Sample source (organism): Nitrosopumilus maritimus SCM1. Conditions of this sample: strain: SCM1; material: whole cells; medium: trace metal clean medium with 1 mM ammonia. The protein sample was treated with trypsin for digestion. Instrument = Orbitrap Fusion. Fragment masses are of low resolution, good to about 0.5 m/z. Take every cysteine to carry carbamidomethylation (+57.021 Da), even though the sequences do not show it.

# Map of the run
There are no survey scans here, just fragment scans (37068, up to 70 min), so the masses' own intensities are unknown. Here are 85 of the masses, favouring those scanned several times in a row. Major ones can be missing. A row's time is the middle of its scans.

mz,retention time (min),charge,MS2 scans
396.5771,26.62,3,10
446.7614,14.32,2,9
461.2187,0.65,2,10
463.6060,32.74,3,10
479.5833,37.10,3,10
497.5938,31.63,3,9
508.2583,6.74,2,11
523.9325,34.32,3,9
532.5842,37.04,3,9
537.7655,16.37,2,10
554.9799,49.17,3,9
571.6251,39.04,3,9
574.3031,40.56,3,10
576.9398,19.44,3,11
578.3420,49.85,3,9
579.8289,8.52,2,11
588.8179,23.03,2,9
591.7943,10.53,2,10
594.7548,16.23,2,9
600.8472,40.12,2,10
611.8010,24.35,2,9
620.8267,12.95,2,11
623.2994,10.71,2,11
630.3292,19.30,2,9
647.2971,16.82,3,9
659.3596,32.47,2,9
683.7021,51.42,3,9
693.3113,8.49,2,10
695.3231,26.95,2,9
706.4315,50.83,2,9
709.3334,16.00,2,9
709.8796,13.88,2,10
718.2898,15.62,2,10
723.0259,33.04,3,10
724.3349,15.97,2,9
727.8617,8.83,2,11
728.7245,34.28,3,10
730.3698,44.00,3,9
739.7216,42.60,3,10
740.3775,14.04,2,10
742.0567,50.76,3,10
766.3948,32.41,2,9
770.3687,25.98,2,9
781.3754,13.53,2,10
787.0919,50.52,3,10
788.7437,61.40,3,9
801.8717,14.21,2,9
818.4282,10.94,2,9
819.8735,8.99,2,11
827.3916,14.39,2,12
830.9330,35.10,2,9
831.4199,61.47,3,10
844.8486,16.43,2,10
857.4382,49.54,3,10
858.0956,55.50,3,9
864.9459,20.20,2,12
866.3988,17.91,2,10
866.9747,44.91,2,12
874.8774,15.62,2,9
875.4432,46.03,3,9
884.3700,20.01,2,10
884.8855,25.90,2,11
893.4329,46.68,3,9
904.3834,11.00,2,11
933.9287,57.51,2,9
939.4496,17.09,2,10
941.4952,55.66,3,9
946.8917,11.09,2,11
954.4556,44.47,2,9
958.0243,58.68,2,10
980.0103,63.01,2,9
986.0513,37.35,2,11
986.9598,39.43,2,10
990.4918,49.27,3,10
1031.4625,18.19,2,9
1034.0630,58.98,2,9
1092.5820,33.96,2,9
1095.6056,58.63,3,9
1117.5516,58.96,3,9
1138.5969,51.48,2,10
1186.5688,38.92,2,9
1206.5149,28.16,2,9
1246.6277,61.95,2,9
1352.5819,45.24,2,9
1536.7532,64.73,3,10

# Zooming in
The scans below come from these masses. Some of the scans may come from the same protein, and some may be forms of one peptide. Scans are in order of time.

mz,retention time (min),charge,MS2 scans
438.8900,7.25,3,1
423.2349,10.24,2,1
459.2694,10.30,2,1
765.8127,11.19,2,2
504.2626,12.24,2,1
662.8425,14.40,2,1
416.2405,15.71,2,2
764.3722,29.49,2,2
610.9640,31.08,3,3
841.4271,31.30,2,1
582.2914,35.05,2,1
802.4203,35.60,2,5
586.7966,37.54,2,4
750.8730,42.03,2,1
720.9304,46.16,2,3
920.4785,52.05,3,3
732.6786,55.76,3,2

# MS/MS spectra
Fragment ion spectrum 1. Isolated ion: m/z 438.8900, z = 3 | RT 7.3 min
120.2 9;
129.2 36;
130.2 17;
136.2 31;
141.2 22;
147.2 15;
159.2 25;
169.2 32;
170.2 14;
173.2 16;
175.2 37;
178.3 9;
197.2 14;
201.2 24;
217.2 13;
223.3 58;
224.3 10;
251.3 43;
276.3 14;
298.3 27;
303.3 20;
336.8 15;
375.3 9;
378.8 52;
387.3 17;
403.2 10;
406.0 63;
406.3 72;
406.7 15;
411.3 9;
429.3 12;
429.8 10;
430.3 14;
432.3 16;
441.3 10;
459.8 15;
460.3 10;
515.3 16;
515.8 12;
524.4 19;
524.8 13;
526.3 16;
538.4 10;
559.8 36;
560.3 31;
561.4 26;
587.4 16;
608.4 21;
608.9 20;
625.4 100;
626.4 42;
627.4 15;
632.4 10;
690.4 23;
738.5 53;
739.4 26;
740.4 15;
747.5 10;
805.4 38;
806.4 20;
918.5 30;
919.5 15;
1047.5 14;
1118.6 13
Hits:
1) VPAELDEEEKR (prob. 0.99)
From: Phosphoesterase DHHA1 (Nmar_1509, A9A4V1)
What each peak is: y1 at 175.2 | y2 at 303.3 | y3 at 432.3 | y4 at 561.4 | y5 at 690.4 | y6 at 805.4 | y6++ at 403.2 | y7 at 918.5 | y7++ at 459.8 | y8 at 1047.5 | y8++ at 524.4 | y9 at 1118.6 | y9++ at 559.8 | y10++ at 608.4 | y10+++ at 406.3 | b2 at 197.2 | b6 at 625.4 | y5-H2O++ at 336.8 | a2 at 169.2 | b6 isotope at 626.4 | y6 isotope at 806.4 | y7 isotope at 919.5

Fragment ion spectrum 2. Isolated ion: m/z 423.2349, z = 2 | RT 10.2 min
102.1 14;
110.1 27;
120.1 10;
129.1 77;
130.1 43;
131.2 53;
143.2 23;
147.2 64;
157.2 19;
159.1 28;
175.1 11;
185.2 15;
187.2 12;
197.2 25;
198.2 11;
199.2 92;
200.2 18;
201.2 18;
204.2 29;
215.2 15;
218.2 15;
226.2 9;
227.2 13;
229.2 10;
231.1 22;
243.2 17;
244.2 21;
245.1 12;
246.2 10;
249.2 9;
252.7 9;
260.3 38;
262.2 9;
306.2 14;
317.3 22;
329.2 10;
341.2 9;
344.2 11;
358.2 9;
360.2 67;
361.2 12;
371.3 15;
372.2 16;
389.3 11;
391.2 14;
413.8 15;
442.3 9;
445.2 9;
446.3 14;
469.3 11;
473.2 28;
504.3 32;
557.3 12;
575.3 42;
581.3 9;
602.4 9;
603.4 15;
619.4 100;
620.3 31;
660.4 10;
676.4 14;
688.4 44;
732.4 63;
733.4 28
Hits:
1) IIDDEIK (prob. 0.99)
From: Uncharacterized protein (Nmar_0830, A9A5L5)
What each peak is: y1 at 147.2 | y2 at 260.3 | y3 at 389.3 | y4 at 504.3 | y4++ at 252.7 | y5 at 619.4 | y6 at 732.4 | b2 at 227.2 | y1-H2O at 129.1 | y3-H2O at 371.3 | y3-NH3 at 372.2 | a2 at 199.2 | y5 isotope at 620.3 | y6 isotope at 733.4

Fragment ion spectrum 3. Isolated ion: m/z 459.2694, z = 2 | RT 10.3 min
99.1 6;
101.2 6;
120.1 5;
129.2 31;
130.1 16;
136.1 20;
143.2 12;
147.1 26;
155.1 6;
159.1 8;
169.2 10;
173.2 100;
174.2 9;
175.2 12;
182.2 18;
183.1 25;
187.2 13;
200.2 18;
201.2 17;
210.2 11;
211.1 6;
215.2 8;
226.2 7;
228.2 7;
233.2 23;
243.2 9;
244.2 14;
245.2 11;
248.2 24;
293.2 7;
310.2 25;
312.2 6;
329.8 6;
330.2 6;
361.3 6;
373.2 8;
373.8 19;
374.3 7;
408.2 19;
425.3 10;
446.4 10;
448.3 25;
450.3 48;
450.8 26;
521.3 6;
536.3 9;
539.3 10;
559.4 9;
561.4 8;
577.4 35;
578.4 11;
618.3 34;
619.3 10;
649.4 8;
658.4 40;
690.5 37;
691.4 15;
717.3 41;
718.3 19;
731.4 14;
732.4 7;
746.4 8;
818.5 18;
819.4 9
Hits:
1) QVIESITK (prob. 0.99)
From: Phosphoesterase DHHA1 (Nmar_1509, A9A4V1)
What each peak is: y1 at 147.1 | y2 at 248.2 | y3 at 361.3 | y4 at 448.3 | y5 at 577.4 | y6 at 690.5 | b2 at 228.2 | y1-H2O at 129.2 | y5-H2O at 559.4 | b2-H2O at 210.2 | b5-H2O at 539.3 | a1 at 101.2 | a2 at 200.2 | precursor-H2O++ at 450.3 | y5 isotope at 578.4 | y6 isotope at 691.4

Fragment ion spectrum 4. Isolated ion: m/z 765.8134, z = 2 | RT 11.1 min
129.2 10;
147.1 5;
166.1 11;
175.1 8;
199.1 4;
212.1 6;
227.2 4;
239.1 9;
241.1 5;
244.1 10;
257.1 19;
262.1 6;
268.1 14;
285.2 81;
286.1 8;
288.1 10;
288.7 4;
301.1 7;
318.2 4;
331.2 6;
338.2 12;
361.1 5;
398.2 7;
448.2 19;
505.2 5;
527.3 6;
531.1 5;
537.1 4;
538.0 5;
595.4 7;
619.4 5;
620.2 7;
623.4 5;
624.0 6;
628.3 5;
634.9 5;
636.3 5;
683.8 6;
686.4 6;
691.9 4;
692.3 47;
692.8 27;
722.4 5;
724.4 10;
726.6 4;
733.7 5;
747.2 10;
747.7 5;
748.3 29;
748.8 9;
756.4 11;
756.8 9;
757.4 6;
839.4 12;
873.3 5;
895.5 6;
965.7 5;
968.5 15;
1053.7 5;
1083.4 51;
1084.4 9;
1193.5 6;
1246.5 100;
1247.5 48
Hits:
1) FHYDEDEQEYR (prob. 0.99)
From: histidine kinase (Nmar_1046, A9A3L0)
What each peak is: y1 at 175.1 | y2 at 338.2 | y4 at 595.4 | y5 at 724.4 | y6 at 839.4 | y7 at 968.5 | y8 at 1083.4 | y9 at 1246.5 | y9++ at 624.0 | b2 at 285.2 | b3 at 448.2 | b5 at 692.3 | b9 at 1193.5 | a2 at 257.1 | precursor-H2O++ at 756.8 | y8 isotope at 1084.4 | y9 isotope at 1247.5

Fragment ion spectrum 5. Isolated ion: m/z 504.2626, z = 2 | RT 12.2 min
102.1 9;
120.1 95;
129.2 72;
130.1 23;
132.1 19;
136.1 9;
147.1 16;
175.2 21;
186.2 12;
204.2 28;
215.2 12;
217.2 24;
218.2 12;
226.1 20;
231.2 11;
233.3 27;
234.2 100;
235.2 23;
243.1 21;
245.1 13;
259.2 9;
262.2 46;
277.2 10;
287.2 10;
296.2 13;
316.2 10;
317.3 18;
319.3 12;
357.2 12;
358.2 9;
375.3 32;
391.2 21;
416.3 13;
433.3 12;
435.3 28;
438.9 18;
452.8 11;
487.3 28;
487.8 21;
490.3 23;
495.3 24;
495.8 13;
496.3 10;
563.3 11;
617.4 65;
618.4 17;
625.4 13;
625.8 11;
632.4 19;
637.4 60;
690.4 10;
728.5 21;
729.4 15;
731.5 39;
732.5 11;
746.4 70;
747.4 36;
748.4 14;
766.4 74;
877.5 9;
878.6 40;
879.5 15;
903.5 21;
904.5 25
Hits:
1) NFEIANTAK (prob. 0.99)
From: Phosphoesterase DHHA1 (Nmar_1509, A9A4V1)
What each peak is: y1 at 147.1 | y3 at 319.3 | y4 at 433.3 | y4++ at 217.2 | y6 at 617.4 | y7 at 746.4 | b2 at 262.2 | b3 at 391.2 | y1-H2O at 129.2 | y4-NH3 at 416.3 | b2-NH3 at 245.1 | a2 at 234.2 | b4-NH3 or y5-NH3 at 487.3 | precursor-H2O++ at 495.3 | immonium F at 120.1 | y6 isotope at 618.4 | y7 isotope at 747.4

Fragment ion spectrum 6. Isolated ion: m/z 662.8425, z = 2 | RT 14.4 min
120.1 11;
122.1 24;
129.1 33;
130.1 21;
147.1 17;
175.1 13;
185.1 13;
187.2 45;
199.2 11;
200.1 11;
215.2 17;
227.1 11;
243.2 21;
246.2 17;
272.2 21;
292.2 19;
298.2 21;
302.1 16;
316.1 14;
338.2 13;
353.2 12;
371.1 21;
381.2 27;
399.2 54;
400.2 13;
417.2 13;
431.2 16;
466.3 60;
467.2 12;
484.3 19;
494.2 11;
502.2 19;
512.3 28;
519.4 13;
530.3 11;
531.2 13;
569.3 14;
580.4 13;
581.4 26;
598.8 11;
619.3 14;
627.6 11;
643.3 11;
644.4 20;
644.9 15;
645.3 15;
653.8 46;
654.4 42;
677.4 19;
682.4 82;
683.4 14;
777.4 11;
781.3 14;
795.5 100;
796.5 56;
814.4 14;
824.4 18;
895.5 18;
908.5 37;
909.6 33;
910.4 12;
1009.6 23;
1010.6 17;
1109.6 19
Hits:
1) EGETILTDYRK (prob. 0.99)
From: Phosphoesterase DHHA1 (Nmar_1509, A9A4V1)
What each peak is: y1 at 147.1 | y3 at 466.3 | y4 at 581.4 | y5 at 682.4 | y6 at 795.5 | y7 at 908.5 | y8 at 1009.6 | b2 at 187.2 | b3 at 316.1 | b4 at 417.2 | b5 at 530.3 | b6 at 643.3 | y1-H2O at 129.1 | y6-H2O at 777.4 | b3-H2O at 298.2 | b4-H2O at 399.2 | b5-H2O at 512.3 | a5 at 502.2 | precursor-H2O++ at 653.8 | b4-H2O isotope at 400.2 | y3 isotope at 467.2 | y5 isotope at 683.4 | y6 isotope at 796.5 | y8 isotope at 1010.6

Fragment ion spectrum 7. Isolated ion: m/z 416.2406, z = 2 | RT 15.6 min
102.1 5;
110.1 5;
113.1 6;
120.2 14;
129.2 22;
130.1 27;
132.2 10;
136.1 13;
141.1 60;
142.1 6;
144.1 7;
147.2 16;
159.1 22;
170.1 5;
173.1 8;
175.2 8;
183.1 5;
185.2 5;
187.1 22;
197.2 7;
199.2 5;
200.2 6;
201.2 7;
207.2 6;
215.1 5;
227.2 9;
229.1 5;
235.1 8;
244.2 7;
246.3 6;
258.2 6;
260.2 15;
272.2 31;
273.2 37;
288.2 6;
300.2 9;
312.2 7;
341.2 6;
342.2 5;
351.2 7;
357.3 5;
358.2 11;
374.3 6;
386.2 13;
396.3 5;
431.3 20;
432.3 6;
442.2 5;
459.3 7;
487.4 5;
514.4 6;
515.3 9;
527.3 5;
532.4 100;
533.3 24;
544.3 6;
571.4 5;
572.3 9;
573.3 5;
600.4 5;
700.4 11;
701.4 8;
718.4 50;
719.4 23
Hits:
1) IWTGNLK (prob. 0.99)
From: histidine kinase (Nmar_1046, A9A3L0)
What each peak is: y1 at 147.2 | y2 at 260.2 | y3 at 374.3 | y4 at 431.3 | y5 at 532.4 | y6 at 718.4 | b2 at 300.2 | b5 at 572.3 | y1-H2O at 129.2 | y1-NH3 at 130.1 | y3-NH3 at 357.3 | y5-H2O at 514.4 | y5-NH3 at 515.3 | y6-H2O at 700.4 | a2 at 272.2 | immonium W at 159.1 | y4 isotope at 432.3 | y5 isotope at 533.3 | y6 isotope at 719.4

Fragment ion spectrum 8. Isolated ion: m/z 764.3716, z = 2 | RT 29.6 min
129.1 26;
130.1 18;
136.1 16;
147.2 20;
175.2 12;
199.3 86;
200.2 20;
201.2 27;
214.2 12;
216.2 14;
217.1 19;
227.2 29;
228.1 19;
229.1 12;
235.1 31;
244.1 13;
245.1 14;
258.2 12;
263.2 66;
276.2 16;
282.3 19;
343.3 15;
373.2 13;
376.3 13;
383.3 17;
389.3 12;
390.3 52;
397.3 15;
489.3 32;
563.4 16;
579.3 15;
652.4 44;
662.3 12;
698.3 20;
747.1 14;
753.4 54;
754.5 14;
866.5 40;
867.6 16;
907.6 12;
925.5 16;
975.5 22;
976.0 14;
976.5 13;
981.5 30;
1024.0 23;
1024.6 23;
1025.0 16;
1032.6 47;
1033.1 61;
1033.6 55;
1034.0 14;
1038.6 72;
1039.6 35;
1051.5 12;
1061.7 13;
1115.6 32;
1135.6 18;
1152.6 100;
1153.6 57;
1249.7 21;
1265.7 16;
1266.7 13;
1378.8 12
Hits:
1) FDINGDLTYVNEK (prob. 0.99)
From: histidine kinase (Nmar_1046, A9A3L0)
What each peak is: y1 at 147.2 | y2 at 276.2 | y3 at 390.3 | y4 at 489.3 | y5 at 652.4 | y6 at 753.4 | y7 at 866.5 | y8 at 981.5 | y9 at 1038.6 | y10 at 1152.6 | y11 at 1265.7 | b2 at 263.2 | b3 at 376.3 | b6 at 662.3 | y1-H2O at 129.1 | y2-H2O at 258.2 | y3-NH3 at 373.2 | y10-NH3 at 1135.6 | b2-H2O at 245.1 | a2 at 235.1 | immonium Y at 136.1 | y6 isotope at 754.5 | y7 isotope at 867.6 | y10 isotope at 1153.6 | y11 isotope at 1266.7

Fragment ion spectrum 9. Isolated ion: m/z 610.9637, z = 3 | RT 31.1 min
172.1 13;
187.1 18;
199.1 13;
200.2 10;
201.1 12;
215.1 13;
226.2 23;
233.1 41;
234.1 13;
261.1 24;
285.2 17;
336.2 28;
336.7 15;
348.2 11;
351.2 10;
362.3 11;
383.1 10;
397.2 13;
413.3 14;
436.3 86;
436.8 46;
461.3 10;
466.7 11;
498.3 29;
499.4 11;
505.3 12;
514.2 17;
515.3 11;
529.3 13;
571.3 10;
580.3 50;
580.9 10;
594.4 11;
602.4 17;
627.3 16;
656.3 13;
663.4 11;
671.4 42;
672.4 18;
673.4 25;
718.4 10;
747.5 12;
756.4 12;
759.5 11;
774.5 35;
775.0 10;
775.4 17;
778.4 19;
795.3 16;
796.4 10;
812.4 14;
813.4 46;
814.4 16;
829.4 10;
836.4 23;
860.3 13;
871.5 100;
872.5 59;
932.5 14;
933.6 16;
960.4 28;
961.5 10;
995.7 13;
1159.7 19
Hits:
1) MSGHTIEGFPYITYSK (prob. 0.99)
From: Uncharacterized protein (Nmar_0830, A9A5L5)
What each peak is: y2 at 234.1 | y3 at 397.2 | y3++ at 199.1 | y4 at 498.3 | y6 at 774.5 | y7 at 871.5 | y7++ at 436.3 | y13++ at 778.4 | b4 at 413.3 | b5 at 514.2 | b6 at 627.3 | b7 at 756.4 | b8 at 813.4 | b9 at 960.4 | b2-H2O at 201.1 | b10++ or y9-H2O++ at 529.3 | y4 isotope at 499.4 | b8 isotope at 814.4 | y7 isotope at 872.5 | b9 isotope at 961.5

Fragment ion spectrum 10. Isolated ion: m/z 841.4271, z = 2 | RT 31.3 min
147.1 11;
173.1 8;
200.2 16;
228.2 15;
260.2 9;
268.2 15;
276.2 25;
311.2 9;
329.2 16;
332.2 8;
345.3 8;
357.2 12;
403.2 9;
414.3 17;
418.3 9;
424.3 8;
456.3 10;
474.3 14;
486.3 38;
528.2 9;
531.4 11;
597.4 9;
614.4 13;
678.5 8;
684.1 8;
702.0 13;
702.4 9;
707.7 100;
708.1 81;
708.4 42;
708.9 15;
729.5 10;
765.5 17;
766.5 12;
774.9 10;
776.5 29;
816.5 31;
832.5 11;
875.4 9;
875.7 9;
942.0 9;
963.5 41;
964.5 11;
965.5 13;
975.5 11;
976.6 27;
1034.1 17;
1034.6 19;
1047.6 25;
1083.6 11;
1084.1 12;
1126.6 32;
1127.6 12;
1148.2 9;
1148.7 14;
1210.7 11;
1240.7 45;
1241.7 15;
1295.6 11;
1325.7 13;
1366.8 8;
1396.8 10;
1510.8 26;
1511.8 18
Hits:
1) LGTGINYFSDQPELK (prob. 0.98)
From: histidine kinase (Nmar_1046, A9A3L0)
What each peak is: y1 at 147.1 | y2 at 260.2 | y4 at 486.3 | y5 at 614.4 | y6 at 729.5 | y7 at 816.5 | y8 at 963.5 | y9 at 1126.6 | y10 at 1240.7 | y13 at 1511.8 | b4 at 329.2 | y5-NH3 at 597.4 | b4-H2O at 311.2 | b5-H2O at 424.3 | b7-NH3 at 702.4 | a5 at 414.3 | precursor-H2O++ at 832.5 | y8 isotope at 964.5 | y9 isotope at 1127.6 | y10 isotope at 1241.7

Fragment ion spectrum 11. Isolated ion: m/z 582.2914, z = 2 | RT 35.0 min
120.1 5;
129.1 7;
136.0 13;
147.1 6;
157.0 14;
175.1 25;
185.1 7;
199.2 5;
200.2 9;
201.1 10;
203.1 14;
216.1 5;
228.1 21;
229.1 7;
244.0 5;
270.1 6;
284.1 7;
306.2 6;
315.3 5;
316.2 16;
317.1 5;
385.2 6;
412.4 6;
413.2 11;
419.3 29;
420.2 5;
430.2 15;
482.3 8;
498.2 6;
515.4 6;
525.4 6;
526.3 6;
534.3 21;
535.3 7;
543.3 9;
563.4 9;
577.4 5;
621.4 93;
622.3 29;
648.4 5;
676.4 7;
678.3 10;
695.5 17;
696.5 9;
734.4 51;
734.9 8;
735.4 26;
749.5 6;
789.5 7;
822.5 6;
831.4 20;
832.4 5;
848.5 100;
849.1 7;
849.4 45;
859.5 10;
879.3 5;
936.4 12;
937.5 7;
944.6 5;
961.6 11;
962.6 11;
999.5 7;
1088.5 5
Hits:
1) SDINLSDLMR (prob. 0.99)
From: Phosphoesterase DHHA1 (Nmar_1509, A9A4V1)
What each peak is: y2 at 306.2 | y3 at 419.3 | y4 at 534.3 | y5 at 621.4 | y6 at 734.4 | y7 at 848.5 | y8 at 961.6 | b2 at 203.1 | b3 at 316.2 | b4 at 430.2 | b5 at 543.3 | y1-H2O at 157.0 | y7-NH3 at 831.4 | y8-NH3 at 944.6 | b2-H2O at 185.1 | b4-NH3 at 413.2 | b5-H2O at 525.4 | a5 at 515.4 | a2 or y1 at 175.1 | y3 isotope at 420.2 | y4 isotope at 535.3 | y5 isotope at 622.3 | y7-NH3 isotope at 832.4

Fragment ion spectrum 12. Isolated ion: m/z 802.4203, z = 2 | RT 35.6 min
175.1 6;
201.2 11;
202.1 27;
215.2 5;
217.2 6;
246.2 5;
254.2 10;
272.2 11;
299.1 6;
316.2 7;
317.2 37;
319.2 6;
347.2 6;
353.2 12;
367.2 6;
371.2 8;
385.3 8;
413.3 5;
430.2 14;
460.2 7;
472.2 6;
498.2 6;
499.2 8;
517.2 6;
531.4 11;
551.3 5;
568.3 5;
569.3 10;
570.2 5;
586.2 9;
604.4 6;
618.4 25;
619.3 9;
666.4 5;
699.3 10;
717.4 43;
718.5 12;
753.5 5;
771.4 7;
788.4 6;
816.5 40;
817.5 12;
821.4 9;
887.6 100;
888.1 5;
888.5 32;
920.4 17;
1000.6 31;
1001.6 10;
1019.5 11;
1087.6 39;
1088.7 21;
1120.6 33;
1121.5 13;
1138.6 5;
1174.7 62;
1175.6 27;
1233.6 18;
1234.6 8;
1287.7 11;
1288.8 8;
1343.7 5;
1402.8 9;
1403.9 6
Hits:
1) NSDLSSIAVVSALGDR (prob. 0.99)
From: Phosphoesterase DHHA1 (Nmar_1509, A9A4V1)
What each peak is: y1 at 175.1 | y3 at 347.2 | y4 at 460.2 | y5 at 531.4 | y6 at 618.4 | y8 at 816.5 | y9 at 887.6 | y10 at 1000.6 | y11 at 1087.6 | y12 at 1174.7 | y13 at 1287.7 | y14 at 1402.8 | b2 at 202.1 | b3 at 317.2 | b4 at 430.2 | b5 at 517.2 | b6 at 604.4 | b8 at 788.4 | y2-H2O at 272.2 | b3-H2O at 299.1 | b4-NH3 at 413.3 | b5-H2O at 499.2 | b6-H2O at 586.2 | b7-H2O at 699.3 | b8-NH3 at 771.4 | y7 or b7 at 717.4 | y6 isotope at 619.3 | y8 isotope at 817.5 | y10 isotope at 1001.6 | y11 isotope at 1088.7 | y12 isotope at 1175.6 | y13 isotope at 1288.8 | y14 isotope at 1403.9

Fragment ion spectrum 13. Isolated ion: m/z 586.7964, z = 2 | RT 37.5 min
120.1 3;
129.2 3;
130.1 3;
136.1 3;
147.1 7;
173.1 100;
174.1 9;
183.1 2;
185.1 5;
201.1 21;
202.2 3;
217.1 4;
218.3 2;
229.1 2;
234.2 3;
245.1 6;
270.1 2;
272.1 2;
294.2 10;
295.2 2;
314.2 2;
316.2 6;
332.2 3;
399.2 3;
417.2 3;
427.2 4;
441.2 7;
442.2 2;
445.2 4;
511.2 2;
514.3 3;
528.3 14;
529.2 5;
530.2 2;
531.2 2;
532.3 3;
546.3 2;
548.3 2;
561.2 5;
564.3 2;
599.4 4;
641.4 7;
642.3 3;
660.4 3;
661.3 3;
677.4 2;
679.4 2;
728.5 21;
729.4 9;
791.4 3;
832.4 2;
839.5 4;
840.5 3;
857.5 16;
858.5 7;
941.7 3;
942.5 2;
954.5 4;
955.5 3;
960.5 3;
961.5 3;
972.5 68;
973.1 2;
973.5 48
Hits:
1) SLDESLSFFK (prob. 0.99)
From: Phosphoesterase DHHA1 (Nmar_1509, A9A4V1)
What each peak is: y1 at 147.1 | y2 at 294.2 | y3 at 441.2 | y4 at 528.3 | y5 at 641.4 | y6 at 728.5 | y7 at 857.5 | y8 at 972.5 | b2 at 201.1 | b3 at 316.2 | b4 at 445.2 | b5 at 532.3 | y1-H2O at 129.2 | y7-H2O at 839.5 | y8-H2O at 954.5 | b2-H2O at 183.1 | b4-H2O at 427.2 | b5-H2O at 514.3 | a2 at 173.1 | a4 at 417.2 | immonium F at 120.1 | y3 isotope at 442.2 | y4 isotope at 529.2 | y5 isotope at 642.3 | y6 isotope at 729.4 | y7 isotope at 858.5

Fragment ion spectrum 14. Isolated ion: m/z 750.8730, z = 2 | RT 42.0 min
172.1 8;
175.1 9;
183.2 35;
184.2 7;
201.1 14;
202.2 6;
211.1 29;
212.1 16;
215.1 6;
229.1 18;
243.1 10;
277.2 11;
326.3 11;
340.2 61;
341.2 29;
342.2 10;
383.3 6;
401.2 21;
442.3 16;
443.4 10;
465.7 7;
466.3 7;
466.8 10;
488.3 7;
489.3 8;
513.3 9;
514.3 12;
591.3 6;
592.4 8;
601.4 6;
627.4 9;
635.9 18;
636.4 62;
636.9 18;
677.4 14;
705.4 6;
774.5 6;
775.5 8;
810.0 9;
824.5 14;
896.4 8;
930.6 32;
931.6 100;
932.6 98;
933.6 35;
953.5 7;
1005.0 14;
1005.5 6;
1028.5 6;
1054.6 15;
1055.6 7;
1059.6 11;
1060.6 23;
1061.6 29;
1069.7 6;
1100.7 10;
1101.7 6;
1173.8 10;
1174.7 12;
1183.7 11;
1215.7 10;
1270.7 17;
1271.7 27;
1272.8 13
Hits:
1) GLFETEFYIPER (prob. 0.90)
From: Uncharacterized protein (Nmar_0830, A9A5L5)
What each peak is: y1 at 175.1 | y3 at 401.2 | y4 at 514.3 | y5 at 677.4 | y7 at 953.5 | y8 at 1054.6 | y9 at 1183.7 | y9++ at 592.4 | b9 at 1100.7 | y3-H2O at 383.3 | y6 or b7 at 824.5 | y8 isotope at 1055.6 | b9 isotope at 1101.7

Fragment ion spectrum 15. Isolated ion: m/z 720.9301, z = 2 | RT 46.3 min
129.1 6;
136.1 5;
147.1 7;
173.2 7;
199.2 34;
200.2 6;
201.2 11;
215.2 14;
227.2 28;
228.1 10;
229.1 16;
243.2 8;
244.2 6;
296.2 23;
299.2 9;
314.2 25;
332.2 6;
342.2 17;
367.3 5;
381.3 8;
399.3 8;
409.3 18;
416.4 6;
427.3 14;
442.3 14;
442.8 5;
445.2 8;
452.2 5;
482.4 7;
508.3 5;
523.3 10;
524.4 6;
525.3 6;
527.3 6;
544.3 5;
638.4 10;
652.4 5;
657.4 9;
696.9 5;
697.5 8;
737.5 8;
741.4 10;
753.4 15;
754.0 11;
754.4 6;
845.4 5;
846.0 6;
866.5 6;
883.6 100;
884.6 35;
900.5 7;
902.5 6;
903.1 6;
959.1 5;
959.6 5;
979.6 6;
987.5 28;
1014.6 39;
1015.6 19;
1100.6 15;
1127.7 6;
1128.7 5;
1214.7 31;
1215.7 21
Hits:
1) LLSIMPEIQGIVK (prob. 0.99)
From: histidine kinase (Nmar_1046, A9A3L0)
What each peak is: y1 at 147.1 | y4 at 416.4 | y5 at 544.3 | y6 at 657.4 | y8 at 883.6 | y8++ at 442.3 | y9 at 1014.6 | y10 at 1127.7 | y11 at 1214.7 | b2 at 227.2 | b3 at 314.2 | b4 at 427.3 | y1-H2O at 129.1 | y2-NH3 at 229.1 | y3-NH3 at 342.2 | y5-NH3 at 527.3 | y8-NH3 at 866.5 | b3-H2O at 296.2 | b4-H2O at 409.3 | a2 at 199.2 | y4-NH3 or a4 at 399.3 | y8 isotope at 884.6 | y9 isotope at 1015.6 | y10 isotope at 1128.7 | y11 isotope at 1215.7

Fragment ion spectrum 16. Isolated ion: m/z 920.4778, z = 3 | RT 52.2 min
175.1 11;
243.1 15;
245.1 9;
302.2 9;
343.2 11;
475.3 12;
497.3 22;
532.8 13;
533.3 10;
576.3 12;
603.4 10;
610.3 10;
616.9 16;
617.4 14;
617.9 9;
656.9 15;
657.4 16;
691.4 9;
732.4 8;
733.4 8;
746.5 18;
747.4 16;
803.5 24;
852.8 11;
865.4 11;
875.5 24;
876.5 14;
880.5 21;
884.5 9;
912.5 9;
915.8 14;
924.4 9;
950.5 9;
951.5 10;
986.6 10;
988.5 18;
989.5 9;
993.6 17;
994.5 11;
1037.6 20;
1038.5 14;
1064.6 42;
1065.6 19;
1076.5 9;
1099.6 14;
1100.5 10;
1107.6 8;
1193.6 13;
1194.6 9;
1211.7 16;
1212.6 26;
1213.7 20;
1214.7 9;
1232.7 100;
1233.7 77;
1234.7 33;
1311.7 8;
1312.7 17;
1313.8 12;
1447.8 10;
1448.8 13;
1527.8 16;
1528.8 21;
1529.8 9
Hits:
1) ETRPLPDALAFTSQPFIEGLTWNR (prob. 0.99)
From: Phosphoesterase DHHA1 (Nmar_1509, A9A4V1)
What each peak is: y1 at 175.1 | y3 at 475.3 | y4 at 576.3 | y6 at 746.5 | y7 at 875.5 | y8 at 988.5 | y10 at 1232.7 | y10++ at 616.9 | y12 at 1447.8 | b8 at 880.5 | b9 at 993.6 | b9++ at 497.3 | b10 at 1064.6 | b10++ at 532.8 | b11 at 1211.7 | b12 at 1312.7 | b12++ at 656.9 | b14 at 1527.8 | b11-H2O at 1193.6 | b13-H2O++ at 691.4 | y7 isotope at 876.5 | y8 isotope at 989.5 | b9 isotope at 994.5 | b10 isotope at 1065.6 | y10 isotope at 1233.7 | b12 isotope at 1313.8

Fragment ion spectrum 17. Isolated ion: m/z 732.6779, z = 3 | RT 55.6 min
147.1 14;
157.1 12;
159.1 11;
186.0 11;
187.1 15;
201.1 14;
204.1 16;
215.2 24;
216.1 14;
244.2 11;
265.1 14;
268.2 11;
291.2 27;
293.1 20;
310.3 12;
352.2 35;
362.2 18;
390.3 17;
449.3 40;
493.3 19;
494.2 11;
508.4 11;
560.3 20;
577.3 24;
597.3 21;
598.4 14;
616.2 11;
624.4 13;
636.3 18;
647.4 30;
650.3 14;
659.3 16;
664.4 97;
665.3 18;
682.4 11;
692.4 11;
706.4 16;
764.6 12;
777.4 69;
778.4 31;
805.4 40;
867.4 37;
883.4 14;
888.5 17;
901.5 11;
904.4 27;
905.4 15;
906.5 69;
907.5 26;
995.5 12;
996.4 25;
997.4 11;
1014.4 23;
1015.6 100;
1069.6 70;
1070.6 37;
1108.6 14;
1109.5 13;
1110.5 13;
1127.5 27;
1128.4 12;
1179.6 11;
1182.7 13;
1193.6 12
Hits:
1) ITYDMQDFLYELSQSASGK (prob. 0.99)
From: histidine kinase (Nmar_1046, A9A3L0)
What each peak is: y1 at 147.1 | y2 at 204.1 | y3 at 291.2 | y4 at 362.2 | y5 at 449.3 | y6 at 577.3 | y7 at 664.4 | y8 at 777.4 | y9 at 906.5 | y10 at 1069.6 | y11 at 1182.7 | b2 at 215.2 | b4 at 493.3 | b5 at 624.4 | b7 at 867.4 | b8 at 1014.4 | b9 at 1127.5 | y6-NH3 at 560.3 | y7-NH3 at 647.4 | y9-H2O at 888.5 | b8-H2O at 996.4 | a2 or y2-NH3 at 187.1 | y8 isotope at 778.4 | y9 isotope at 907.5 | y10 isotope at 1070.6 | b9 isotope at 1128.4

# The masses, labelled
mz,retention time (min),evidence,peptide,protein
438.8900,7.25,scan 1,VPAELDEEEKR,Phosphoesterase DHHA1 (A9A4V1)
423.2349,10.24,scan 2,IIDDEIK,Uncharacterized protein (A9A5L5)
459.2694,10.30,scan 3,QVIESITK,Phosphoesterase DHHA1 (A9A4V1)
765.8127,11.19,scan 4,FHYDEDEQEYR,histidine kinase (A9A3L0)
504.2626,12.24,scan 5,NFEIANTAK,Phosphoesterase DHHA1 (A9A4V1)
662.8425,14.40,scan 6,EGETILTDYRK,Phosphoesterase DHHA1 (A9A4V1)
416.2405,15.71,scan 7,IWTGNLK,histidine kinase (A9A3L0)
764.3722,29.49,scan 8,FDINGDLTYVNEK,histidine kinase (A9A3L0)
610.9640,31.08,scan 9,MSGHTIEGFPYITYSK,Uncharacterized protein (A9A5L5)
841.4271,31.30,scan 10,LGTGINYFSDQPELK,histidine kinase (A9A3L0)
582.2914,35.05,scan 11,SDINLSDLMR,Phosphoesterase DHHA1 (A9A4V1)
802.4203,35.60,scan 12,NSDLSSIAVVSALGDR,Phosphoesterase DHHA1 (A9A4V1)
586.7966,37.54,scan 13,SLDESLSFFK,Phosphoesterase DHHA1 (A9A4V1)
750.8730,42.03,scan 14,GLFETEFYIPER,Uncharacterized protein (A9A5L5)
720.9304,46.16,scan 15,LLSIMPEIQGIVK,histidine kinase (A9A3L0)
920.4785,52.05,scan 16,ETRPLPDALAFTSQPFIEGLTWNR,Phosphoesterase DHHA1 (A9A4V1)
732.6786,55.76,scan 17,ITYDMQDFLYELSQSASGK,histidine kinase (A9A3L0)

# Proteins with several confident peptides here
- Scans 1, 3, 5, 6, 11, 12, 13 and 16: 8 peptides of Phosphoesterase DHHA1 (Nmar_1509, A9A4V1). These scans cover residues 4-13, 148-163, 176-184, 201-224, 246-264, 330-340 and 417-426 of its 473 residues.
- Scans 2, 9 and 14: 3 peptides of Uncharacterized protein (Nmar_0830, A9A5L5). These scans cover residues 66-88 and 193-204 of its 243 residues.
- Scans 4, 7, 8, 10, 15 and 17: 6 peptides of histidine kinase (Nmar_1046, A9A3L0). These scans cover residues 66-78, 205-223, 247-261, 271-281, 423-435 and 477-483 of its 530 residues.